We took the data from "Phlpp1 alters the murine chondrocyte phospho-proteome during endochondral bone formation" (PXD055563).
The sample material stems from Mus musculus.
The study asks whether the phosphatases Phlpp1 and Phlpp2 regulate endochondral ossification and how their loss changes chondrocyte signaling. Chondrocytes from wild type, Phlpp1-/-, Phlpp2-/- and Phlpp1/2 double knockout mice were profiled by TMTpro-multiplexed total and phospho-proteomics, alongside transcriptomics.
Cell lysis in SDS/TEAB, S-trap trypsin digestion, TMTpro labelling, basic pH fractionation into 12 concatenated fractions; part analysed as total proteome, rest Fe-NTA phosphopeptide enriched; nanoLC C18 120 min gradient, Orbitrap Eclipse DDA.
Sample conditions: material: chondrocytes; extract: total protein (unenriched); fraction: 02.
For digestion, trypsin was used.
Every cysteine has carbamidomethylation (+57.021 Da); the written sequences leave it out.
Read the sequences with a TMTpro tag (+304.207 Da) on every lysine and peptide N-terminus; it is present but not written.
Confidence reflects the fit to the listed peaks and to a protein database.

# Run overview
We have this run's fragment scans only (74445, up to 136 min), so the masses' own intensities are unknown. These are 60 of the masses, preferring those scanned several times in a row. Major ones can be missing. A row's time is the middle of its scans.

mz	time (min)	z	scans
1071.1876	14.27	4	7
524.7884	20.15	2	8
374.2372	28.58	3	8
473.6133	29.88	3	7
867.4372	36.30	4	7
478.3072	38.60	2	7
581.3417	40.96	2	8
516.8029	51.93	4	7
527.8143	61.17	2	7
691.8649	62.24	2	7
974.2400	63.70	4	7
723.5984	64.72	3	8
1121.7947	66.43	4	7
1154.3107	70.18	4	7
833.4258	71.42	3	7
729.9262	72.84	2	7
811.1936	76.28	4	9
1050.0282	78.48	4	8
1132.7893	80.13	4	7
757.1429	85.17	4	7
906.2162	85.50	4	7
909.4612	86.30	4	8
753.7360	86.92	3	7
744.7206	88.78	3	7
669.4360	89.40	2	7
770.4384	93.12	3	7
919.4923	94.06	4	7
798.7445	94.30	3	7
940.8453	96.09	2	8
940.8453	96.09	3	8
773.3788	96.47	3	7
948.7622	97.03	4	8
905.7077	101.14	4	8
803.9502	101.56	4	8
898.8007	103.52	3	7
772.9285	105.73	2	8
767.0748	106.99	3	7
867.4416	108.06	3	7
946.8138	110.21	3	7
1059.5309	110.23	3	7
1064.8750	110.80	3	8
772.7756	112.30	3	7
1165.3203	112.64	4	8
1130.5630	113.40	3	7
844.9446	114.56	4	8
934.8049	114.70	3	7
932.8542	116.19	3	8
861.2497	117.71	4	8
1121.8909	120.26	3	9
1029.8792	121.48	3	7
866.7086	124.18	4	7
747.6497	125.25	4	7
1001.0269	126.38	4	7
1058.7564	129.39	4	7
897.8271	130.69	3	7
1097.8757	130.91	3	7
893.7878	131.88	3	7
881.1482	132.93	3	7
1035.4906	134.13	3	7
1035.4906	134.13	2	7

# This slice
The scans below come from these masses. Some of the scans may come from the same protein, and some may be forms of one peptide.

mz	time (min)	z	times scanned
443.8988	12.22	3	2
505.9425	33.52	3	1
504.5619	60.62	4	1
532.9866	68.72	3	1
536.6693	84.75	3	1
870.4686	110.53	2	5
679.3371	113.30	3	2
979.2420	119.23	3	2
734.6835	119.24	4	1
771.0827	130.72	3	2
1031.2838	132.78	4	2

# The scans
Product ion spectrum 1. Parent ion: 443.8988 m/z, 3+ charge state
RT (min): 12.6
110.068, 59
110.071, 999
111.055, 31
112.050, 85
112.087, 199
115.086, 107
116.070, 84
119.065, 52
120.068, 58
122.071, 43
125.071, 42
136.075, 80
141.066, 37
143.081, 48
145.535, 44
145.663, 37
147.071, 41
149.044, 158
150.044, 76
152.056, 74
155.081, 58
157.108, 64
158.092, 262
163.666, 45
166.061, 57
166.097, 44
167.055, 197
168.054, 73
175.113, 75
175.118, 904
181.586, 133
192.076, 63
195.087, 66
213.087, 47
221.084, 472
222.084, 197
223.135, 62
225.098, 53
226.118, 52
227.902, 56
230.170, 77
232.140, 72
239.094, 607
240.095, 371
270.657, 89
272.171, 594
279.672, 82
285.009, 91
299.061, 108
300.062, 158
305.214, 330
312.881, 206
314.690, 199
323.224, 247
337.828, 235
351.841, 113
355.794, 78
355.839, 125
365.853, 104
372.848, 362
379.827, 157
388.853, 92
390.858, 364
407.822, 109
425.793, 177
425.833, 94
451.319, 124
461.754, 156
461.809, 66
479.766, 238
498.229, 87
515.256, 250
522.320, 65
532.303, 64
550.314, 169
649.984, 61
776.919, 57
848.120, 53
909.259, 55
Peaks accounted for: no ion series assigned
Top candidate: unknown

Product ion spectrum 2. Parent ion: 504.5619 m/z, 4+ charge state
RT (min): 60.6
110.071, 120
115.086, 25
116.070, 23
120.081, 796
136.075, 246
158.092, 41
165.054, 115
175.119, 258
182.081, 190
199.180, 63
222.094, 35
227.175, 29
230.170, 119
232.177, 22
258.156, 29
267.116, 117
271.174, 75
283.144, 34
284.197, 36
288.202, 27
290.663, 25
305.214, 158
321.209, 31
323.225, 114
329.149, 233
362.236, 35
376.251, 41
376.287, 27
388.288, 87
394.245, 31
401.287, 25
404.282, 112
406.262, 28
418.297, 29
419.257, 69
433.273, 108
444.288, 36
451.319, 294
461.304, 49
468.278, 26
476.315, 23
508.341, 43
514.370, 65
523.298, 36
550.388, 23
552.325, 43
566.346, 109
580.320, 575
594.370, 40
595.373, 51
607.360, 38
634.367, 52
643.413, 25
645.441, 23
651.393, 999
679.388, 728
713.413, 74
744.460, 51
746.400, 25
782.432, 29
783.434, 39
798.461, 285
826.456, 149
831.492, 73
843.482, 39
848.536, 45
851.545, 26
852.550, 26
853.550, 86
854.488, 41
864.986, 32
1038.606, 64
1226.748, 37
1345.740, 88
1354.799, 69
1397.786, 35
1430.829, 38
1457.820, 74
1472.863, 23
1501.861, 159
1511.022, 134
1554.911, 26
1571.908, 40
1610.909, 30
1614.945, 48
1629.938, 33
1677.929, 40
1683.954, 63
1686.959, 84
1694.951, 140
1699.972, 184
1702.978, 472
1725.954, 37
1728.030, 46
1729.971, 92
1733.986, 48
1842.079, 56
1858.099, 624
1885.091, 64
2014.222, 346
Peaks accounted for: 136.075 = imm Y; 158.092 = y_1-NH3; 175.119 = y_1; 271.174 = y_2-NH3; 288.202 = y_2; 305.214 = intact tag; 401.287 = y_3; 514.370 = y_4; 643.413 = y_5; 744.460 = y_6; 831.492 = y_7; 1354.799 = b_6-H2O; 1501.861 = b_7; 1554.911 = y_10; 1614.945 = b_8; 1728.030 = b_9
Top candidate: RYQKSTELLIR (0.90)
Protein: Histone H3.2 (H3c2, P84228) (or a close relative)

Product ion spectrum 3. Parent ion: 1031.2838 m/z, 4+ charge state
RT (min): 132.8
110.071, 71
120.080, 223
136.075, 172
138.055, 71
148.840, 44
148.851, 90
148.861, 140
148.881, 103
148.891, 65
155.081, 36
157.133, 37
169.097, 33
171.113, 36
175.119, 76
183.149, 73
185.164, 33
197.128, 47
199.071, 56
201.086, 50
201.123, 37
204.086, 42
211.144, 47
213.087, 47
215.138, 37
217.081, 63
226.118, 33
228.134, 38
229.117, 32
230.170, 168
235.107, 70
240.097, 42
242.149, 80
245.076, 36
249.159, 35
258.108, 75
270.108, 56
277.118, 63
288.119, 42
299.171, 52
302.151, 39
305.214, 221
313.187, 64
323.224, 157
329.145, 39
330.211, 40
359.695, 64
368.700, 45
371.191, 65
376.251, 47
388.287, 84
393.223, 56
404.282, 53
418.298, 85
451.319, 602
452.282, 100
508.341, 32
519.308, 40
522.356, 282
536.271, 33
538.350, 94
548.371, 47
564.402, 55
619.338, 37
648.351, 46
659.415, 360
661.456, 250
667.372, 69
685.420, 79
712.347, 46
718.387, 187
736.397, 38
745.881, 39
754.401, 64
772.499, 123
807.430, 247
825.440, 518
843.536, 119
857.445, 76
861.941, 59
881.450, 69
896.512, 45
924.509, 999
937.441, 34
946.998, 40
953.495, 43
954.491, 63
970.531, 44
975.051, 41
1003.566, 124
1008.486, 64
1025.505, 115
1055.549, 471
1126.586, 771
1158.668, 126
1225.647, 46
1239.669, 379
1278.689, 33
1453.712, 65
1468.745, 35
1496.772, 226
Peaks accounted for: 110.071 = imm H; 120.080 = imm F; 136.075 = imm Y; 171.113 = internal AV; 199.071 = internal SE-H2O; 201.086 = internal EA; 217.081 = internal SE; 228.134 = internal NL; 235.107 = internal AY; 240.097 = internal QE-H2O; 242.149 = internal LQ; 245.076 = internal ED; 258.108 = internal QE; 270.108 = internal EAS-H2O; 277.118 = internal FE; 288.119 = internal EAS; 302.151 = internal AVM; 305.214 = intact tag; 313.187 = internal ALQ; 329.145 = internal QEA; 330.211 = y_3++; 371.191 = internal LQE; 393.223 = internal AIHA; 451.319 = y_1; 452.282 = b_1; 522.356 = y_2; 659.415 = y_3; 667.372 = b_3; 736.397 = b_4-H2O; 754.401 = b_4; 772.499 = y_4; 807.430 = b_5-H2O; 825.440 = b_5; 843.536 = y_5; 861.941 = y_12++; 896.512 = a_6; 924.509 = b_6; 946.998 = y_14++; 1003.566 = y_6; 1055.549 = b_7; 1126.586 = b_8; 1225.647 = y_19-H2O++; 1239.669 = b_9; 1496.772 = b_11
Top candidate: FQSSAVMALQEASEAYLVGLFEDTNLCAIHAK (0.99)
Protein: Histone H3.2 (H3c2, P84228)

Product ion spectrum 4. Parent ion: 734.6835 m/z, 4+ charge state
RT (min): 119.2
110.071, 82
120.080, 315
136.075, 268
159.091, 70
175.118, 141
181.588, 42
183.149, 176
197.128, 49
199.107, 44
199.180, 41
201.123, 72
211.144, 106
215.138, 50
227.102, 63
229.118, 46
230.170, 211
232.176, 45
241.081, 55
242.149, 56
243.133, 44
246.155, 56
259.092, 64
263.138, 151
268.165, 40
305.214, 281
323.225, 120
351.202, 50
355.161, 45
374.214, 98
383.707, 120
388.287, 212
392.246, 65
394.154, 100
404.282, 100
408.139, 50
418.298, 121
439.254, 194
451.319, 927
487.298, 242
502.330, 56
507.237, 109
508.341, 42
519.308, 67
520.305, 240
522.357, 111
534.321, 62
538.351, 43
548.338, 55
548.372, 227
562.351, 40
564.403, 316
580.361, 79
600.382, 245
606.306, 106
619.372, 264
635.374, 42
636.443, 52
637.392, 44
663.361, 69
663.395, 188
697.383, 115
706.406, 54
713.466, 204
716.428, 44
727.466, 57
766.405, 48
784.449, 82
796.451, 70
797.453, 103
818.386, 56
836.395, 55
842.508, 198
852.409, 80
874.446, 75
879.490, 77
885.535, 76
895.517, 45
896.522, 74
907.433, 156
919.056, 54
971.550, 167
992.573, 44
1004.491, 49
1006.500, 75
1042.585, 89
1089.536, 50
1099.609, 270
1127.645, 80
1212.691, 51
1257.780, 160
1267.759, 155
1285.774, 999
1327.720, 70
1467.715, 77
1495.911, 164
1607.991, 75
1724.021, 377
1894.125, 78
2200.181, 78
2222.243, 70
Peaks accounted for: 120.080 = imm F; 175.118 = y_1; 242.149 = internal LGA; 246.155 = y_2; 305.214 = intact tag; 374.214 = y_3; 392.246 = b_1; 439.254 = internal PILD; 487.298 = y_4; 520.305 = b_2; 600.382 = y_5; 619.372 = b_3; 713.466 = y_6; 842.508 = y_7; 919.056 = b_11++; 971.550 = y_8; 1042.585 = y_9; 1099.609 = y_10; 1212.691 = y_11; 1257.780 = a_6; 1267.759 = b_6-H2O; 1285.774 = b_6; 1327.720 = y_12; 1495.911 = b_8; 1724.021 = b_10; 1894.125 = b_12
Top candidate: SQVFSKPILDLGAEELILQAR (0.99)
Protein: Armadillo repeat-containing protein 6 (Armc6, Q8BNU0)

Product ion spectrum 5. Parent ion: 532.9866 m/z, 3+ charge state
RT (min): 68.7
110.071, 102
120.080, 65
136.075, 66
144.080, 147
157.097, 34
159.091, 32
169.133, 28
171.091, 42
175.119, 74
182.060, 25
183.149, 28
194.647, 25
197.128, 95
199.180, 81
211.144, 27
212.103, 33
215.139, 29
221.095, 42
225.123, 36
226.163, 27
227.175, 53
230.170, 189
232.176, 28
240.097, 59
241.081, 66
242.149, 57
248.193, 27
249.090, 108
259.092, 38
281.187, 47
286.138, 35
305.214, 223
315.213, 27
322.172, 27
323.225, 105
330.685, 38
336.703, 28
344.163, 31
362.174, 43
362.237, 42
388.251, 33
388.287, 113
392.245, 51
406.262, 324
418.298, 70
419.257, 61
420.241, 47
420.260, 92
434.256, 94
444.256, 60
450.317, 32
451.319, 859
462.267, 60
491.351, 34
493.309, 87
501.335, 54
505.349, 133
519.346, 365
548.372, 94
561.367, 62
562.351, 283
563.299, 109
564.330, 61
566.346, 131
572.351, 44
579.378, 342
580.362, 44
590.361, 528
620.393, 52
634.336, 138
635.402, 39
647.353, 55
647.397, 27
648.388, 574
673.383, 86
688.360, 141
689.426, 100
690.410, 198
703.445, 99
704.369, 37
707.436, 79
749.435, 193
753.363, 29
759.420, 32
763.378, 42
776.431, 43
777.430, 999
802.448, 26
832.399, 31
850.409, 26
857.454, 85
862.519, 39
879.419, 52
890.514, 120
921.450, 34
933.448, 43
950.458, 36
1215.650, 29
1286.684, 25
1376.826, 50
Peaks accounted for: 226.163 = y_1++; 241.081 = internal EE-H2O; 242.149 = internal LQ; 259.092 = internal EE; 305.214 = intact tag; 406.262 = b_1; 451.319 = y_1; 491.351 = a_2; 501.335 = b_2-H2O; 519.346 = b_2; 561.367 = y_2-H2O; 562.351 = y_2-NH3; 579.378 = y_2; 620.393 = a_3; 648.388 = b_3; 689.426 = y_3-H2O; 690.410 = y_3-NH3; 707.436 = y_3; 749.435 = a_4; 759.420 = b_4-H2O; 777.430 = b_4; 862.519 = a_5; 890.514 = b_5
Top candidate: TIEELQQK (0.99)
Protein: Keratin, type I cuticular Ha1 (Krt31, Q61765) (or a close relative), a common contaminant

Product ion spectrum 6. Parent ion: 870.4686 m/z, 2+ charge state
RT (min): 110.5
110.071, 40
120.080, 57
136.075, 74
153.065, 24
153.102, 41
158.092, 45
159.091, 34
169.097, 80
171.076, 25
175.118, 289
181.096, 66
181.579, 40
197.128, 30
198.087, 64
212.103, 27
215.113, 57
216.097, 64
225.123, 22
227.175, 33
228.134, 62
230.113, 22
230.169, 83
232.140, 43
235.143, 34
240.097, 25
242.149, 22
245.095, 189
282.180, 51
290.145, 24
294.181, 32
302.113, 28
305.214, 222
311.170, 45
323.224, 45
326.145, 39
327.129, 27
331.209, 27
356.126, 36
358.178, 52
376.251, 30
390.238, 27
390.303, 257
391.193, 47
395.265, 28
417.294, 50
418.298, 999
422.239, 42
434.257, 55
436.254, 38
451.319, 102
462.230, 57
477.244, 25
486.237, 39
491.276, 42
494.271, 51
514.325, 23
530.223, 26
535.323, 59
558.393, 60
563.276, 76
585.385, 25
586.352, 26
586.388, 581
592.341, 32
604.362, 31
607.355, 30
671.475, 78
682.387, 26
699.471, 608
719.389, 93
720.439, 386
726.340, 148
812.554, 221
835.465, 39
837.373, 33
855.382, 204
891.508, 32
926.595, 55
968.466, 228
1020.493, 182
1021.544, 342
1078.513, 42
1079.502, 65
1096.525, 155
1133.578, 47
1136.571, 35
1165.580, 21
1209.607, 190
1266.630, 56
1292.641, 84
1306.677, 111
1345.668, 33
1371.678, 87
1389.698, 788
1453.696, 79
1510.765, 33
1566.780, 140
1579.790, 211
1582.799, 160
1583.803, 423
Peaks accounted for: 136.075 = imm Y; 158.092 = y_1-NH3; 159.091 = imm W; 175.118 = y_1; 215.113 = y_2-NH3; 232.140 = y_2; 305.214 = intact tag; 331.209 = y_3; 434.257 = b_1; 477.244 = y_4-NH3; 491.276 = b_2; 494.271 = y_4; 586.352 = b_3-H2O; 604.362 = b_3; 607.355 = y_5; 719.389 = b_4; 720.439 = y_6; 835.465 = y_7; 1020.493 = b_6; 1021.544 = y_8; 1133.578 = b_7; 1136.571 = y_9; 1306.677 = y_11
Top candidate: EGLDWDLIYVGR (0.99)
Protein: Procollagen galactosyltransferase 1 (Colgalt1, Q8K297)

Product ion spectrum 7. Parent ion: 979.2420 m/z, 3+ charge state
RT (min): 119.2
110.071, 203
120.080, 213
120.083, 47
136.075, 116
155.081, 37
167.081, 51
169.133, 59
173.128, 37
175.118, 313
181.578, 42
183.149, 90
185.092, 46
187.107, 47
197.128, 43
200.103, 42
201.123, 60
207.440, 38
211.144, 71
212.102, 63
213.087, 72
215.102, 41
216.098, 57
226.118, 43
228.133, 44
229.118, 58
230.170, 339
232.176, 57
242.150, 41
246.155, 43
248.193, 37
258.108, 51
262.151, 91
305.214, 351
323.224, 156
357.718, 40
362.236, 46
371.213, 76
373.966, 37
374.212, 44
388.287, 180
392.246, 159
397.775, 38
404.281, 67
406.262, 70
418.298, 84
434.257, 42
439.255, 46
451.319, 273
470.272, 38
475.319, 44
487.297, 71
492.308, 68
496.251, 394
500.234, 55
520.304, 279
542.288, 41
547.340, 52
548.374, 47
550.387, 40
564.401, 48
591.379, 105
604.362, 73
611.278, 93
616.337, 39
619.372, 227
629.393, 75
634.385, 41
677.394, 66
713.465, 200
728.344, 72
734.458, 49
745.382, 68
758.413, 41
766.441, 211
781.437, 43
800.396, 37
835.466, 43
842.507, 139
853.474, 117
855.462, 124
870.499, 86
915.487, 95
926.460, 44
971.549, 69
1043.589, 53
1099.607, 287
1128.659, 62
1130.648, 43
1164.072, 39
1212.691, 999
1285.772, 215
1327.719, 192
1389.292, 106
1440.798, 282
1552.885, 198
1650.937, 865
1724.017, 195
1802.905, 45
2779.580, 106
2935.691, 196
The same neutral mass as scan 4, at another charge and at about the same time. The peaks in common include scan 4's y_3, y_4, y_6, y_7, y_8, y_10, y_11 and y_12.
Peaks accounted for: 120.080 = imm F; 175.118 = y_1; 183.149 = internal PI-CO; 200.103 = internal QA; 201.123 = internal LD-CO; 211.144 = internal PI; 228.133 = internal QV; 229.118 = internal LD; 242.150 = internal LQ; 246.155 = y_2; 258.108 = internal GAE; 305.214 = intact tag; 374.212 = y_3; 392.246 = b_1; 439.255 = internal PILD; 470.272 = y_4-NH3; 487.297 = y_4; 492.308 = a_2; 520.304 = b_2; 591.379 = a_3; 619.372 = b_3; 634.385 = b_6-H2O++; 713.465 = y_6; 766.441 = b_4; 835.466 = b_5-H2O; 842.507 = y_7; 853.474 = b_5; 971.549 = y_8; 1099.607 = y_10; 1212.691 = y_11; 1285.772 = b_6; 1327.719 = y_12; 1440.798 = y_13; 1650.937 = y_15; 1724.017 = b_10; 2935.691 = precursor
Top candidate: SQVFSKPILDLGAEELILQAR (0.99)
Protein: Armadillo repeat-containing protein 6 (Armc6, Q8BNU0)

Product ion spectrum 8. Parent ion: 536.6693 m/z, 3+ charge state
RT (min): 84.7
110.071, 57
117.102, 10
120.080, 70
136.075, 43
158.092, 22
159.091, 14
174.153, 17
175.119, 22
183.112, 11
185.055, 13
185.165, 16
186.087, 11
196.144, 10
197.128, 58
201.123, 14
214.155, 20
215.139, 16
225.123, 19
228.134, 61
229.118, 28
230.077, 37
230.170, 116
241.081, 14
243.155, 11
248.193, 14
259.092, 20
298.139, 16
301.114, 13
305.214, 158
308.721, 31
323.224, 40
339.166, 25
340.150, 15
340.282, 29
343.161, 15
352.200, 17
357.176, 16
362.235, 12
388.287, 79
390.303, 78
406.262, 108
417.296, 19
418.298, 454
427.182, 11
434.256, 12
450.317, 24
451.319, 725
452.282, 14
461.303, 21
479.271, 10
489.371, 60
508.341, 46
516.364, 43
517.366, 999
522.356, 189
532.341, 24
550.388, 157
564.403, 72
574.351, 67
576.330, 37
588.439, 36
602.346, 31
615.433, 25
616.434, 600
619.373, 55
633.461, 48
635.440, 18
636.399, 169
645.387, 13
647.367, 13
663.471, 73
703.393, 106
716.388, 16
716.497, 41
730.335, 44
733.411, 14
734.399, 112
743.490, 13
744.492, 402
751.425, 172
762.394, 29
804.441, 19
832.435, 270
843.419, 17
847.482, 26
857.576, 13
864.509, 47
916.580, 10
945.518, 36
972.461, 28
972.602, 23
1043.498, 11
Peaks accounted for: 158.092 = internal NA-CO; 186.087 = internal NA; 201.123 = internal ID-CO; 228.134 = internal VQ; 229.118 = internal ID; 230.077 = internal DN; 301.114 = internal DNA; 305.214 = intact tag; 343.161 = internal IDN; 357.176 = internal QID; 390.303 = a_1; 418.298 = b_1; 451.319 = y_1; 489.371 = a_2; 517.366 = b_2; 522.356 = y_2; 588.439 = a_3; 616.434 = b_3; 619.373 = y_3-NH3; 636.399 = y_3; 716.497 = a_4; 733.411 = y_4-H2O; 734.399 = y_4-NH3; 744.492 = b_4; 751.425 = y_4; 847.482 = y_5-NH3; 857.576 = b_5; 864.509 = y_5; 972.602 = b_6
Top candidate: LVVQIDNAK (0.99)
Protein: Keratin, type I cuticular Ha1 (Krt31, Q61765) (or a close relative), a common contaminant

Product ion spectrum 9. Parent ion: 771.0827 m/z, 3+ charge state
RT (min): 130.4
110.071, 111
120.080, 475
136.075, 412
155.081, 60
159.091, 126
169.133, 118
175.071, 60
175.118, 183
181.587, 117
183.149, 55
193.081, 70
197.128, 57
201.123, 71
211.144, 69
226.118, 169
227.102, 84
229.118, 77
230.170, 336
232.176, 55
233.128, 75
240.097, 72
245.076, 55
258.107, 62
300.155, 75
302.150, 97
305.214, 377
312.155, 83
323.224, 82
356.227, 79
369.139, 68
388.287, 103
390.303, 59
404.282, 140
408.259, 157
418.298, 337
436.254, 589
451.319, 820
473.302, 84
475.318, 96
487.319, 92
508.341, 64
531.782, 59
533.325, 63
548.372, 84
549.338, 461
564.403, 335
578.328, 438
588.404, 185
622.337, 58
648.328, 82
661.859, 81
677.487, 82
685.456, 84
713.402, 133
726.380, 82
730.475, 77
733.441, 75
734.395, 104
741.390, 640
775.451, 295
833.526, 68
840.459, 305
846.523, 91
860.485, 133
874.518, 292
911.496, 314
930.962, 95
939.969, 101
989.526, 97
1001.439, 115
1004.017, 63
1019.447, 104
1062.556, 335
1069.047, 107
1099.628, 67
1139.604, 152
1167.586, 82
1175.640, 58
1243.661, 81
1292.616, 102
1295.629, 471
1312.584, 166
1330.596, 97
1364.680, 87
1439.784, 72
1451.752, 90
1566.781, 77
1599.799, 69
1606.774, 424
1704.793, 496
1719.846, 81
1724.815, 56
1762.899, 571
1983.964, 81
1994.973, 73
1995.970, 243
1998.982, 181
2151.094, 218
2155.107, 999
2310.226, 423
Peaks accounted for: 120.080 = imm F; 305.214 = intact tag; 312.155 = internal PVD; 408.259 = a_1; 436.254 = b_1; 451.319 = y_1; 531.782 = y_6++; 549.338 = b_2; 661.859 = y_8++; 726.380 = y_9++; 860.485 = b_5; 989.526 = b_6; 1062.556 = y_6; 1175.640 = y_7; 1451.752 = y_9; 1566.781 = y_10; 1762.899 = y_12
Top candidate: MLPVDEFLPVMFDK + a sodium ion in place of a proton (+21.982 Da) (site open) (0.90)
Protein: Procollagen galactosyltransferase 1 (Colgalt1, Q8K297)

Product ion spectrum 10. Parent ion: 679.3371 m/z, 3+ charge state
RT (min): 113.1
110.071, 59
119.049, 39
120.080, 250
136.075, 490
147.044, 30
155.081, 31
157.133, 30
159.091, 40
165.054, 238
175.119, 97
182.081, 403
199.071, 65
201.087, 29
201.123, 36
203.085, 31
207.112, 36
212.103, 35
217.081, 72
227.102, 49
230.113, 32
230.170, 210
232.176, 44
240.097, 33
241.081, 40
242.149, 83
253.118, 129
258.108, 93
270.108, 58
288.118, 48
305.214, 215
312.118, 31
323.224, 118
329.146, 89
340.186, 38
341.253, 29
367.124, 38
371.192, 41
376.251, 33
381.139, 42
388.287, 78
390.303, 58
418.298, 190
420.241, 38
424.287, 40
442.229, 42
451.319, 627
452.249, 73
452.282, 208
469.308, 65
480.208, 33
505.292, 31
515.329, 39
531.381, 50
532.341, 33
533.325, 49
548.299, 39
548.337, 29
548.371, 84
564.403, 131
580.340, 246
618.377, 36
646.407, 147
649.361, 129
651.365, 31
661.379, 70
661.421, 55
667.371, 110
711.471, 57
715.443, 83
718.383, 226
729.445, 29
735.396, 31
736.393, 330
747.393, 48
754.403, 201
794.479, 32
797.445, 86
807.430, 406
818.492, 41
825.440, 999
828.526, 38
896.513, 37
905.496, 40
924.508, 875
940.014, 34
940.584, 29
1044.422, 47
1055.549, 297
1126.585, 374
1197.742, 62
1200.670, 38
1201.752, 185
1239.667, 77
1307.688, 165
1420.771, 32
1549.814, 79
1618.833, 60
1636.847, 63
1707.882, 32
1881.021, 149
Relative to scan 3, this peptide measures about 2086.12 Da lighter. The peaks in common include scan 3's b_1, b_3, b_4, b_5, b_6, b_7, b_8 and b_9.
Peaks accounted for: 120.080 = imm F; 136.075 = imm Y; 182.081 = y_1; 199.071 = internal SE-H2O; 201.087 = internal EA; 203.085 = internal MA; 217.081 = internal SE; 230.113 = internal QE-CO; 240.097 = internal QE-H2O; 242.149 = internal LQ; 253.118 = y_2; 258.108 = internal QE; 270.108 = internal EAS-H2O; 288.118 = internal EAS; 305.214 = intact tag; 329.146 = internal QEA; 371.192 = internal LQE; 424.287 = a_1; 442.229 = internal ALQE; 452.282 = b_1; 580.340 = b_2; 649.361 = b_3-H2O; 667.371 = b_3; 736.393 = b_4-H2O; 754.403 = b_4; 797.445 = a_5; 807.430 = b_5-H2O; 825.440 = b_5; 896.513 = a_6; 924.508 = b_6; 1055.549 = b_7; 1126.585 = b_8; 1239.667 = b_9
Top candidate: FQSSAVMALQEASEAY (0.99)
Protein: Histone H3.2 (H3c2, P84228)

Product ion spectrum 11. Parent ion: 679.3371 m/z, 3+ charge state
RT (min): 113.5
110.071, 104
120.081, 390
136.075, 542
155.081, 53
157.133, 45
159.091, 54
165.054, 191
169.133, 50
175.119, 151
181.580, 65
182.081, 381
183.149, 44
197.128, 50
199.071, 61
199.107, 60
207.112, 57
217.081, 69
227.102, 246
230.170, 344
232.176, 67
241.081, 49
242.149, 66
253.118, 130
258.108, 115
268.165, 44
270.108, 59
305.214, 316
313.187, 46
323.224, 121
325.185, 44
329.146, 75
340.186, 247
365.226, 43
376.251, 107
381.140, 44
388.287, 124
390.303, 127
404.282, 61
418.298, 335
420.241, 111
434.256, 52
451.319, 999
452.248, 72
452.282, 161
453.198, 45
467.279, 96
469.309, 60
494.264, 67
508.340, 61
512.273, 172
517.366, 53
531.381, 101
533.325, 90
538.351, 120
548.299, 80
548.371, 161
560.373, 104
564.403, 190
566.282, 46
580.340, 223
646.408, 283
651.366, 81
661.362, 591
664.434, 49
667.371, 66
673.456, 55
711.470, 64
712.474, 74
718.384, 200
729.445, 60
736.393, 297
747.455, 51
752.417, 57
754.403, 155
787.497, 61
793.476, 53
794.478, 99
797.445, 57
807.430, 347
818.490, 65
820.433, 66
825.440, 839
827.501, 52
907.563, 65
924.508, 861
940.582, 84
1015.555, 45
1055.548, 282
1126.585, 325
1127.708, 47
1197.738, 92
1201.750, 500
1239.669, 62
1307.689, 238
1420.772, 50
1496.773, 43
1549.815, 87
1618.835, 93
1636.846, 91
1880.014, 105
Same precursor as scan 10 and at about the same time. Recurring here: that scan's b_4, b_5, b_6, b_7, b_8, b_9, y_1 and y_2.
Peaks accounted for: 120.081 = imm F; 136.075 = imm Y; 182.081 = y_1; 253.118 = y_2; 305.214 = intact tag; 313.187 = internal ALQ; 329.146 = internal QEA; 452.282 = b_1; 580.340 = b_2; 667.371 = b_3; 736.393 = b_4-H2O; 754.403 = b_4; 797.445 = a_5; 807.430 = b_5-H2O; 825.440 = b_5; 924.508 = b_6; 1055.548 = b_7; 1126.585 = b_8; 1239.669 = b_9; 1496.773 = b_11
Top candidate: FQSSAVMALQEASEAY (0.99)
Protein: Histone H3.2 (H3c2, P84228)

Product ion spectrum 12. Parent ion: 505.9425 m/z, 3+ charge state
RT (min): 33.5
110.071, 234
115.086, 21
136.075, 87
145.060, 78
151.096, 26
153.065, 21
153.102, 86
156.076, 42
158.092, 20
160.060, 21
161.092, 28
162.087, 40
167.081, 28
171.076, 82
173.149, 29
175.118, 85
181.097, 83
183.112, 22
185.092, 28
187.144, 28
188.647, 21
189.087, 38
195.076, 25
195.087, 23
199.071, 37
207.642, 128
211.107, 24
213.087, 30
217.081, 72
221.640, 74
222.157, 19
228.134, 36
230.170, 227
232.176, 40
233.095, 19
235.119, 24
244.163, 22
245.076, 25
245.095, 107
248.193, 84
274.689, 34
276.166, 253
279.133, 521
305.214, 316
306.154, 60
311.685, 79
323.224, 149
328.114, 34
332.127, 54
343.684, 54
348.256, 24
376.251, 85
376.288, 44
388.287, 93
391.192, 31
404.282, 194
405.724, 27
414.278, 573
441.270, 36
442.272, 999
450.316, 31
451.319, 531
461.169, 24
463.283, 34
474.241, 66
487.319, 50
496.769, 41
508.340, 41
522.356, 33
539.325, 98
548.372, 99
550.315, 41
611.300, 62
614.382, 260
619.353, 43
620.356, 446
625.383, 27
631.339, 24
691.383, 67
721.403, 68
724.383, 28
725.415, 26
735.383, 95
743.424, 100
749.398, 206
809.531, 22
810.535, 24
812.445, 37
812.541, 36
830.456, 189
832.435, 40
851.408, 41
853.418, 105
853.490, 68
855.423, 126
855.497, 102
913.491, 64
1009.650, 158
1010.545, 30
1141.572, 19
Peaks accounted for: 110.071 = imm H; 136.075 = imm Y; 221.640 = b_1++; 305.214 = intact tag; 332.127 = internal PM(+15.99)S; 343.684 = b_3++; 414.278 = a_1; 442.272 = b_1; 451.319 = y_1; 461.169 = internal PM(+15.99)SE; 539.325 = b_2; 614.382 = y_2; 725.415 = y_3-H2O; 743.424 = y_3; 812.445 = y_4-H2O; 830.456 = y_4; 913.491 = y_5-CH4SO; 1010.545 = y_6-CH4SO
Top candidate: HPM(+15.99)SEYK (0.99)
Protein: Procollagen galactosyltransferase 1 (Colgalt1, Q8K297)

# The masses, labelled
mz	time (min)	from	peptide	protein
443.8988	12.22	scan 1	unlabelled	-
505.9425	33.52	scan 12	HPM(+15.99)SEYK	Colgalt1
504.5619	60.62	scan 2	RYQKSTELLIR	H3c2 (or a close relative)
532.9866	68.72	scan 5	TIEELQQK	Krt31 (or a close relative), a contaminant
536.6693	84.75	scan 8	LVVQIDNAK	Krt31 (or a close relative), a contaminant
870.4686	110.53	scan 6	EGLDWDLIYVGR	Colgalt1
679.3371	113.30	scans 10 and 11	FQSSAVMALQEASEAY	H3c2
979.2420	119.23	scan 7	SQVFSKPILDLGAEELILQAR	Armc6
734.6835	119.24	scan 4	SQVFSKPILDLGAEELILQAR	Armc6
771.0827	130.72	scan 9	MLPVDEFLPVMFDK with a sodium ion in place of a proton (+21.982 Da) (unlocalised)	Colgalt1
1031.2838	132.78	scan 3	FQSSAVMALQEASEAYLVGLFEDTNLCAIHAK	H3c2

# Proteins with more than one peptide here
- Scans 2, 3, 10 and 11: 3 peptides of Histone H3.2 (H3c2, P84228). These scans cover residues 54-64 and 85-116 of its 136 residues. 1 of the peptides could also come from a close relative.
- Scans 5 and 8: 2 peptides of Keratin, type I cuticular Ha1 (Krt31, Q61765), a common contaminant. These scans cover residues 109-116 and 127-135 of its 416 residues. Each could also come from a close relative.
- Scans 6, 9 and 12: 3 peptides of Procollagen galactosyltransferase 1 (Colgalt1, Q8K297). These scans cover residues 453-464 and 513-533 of its 617 residues.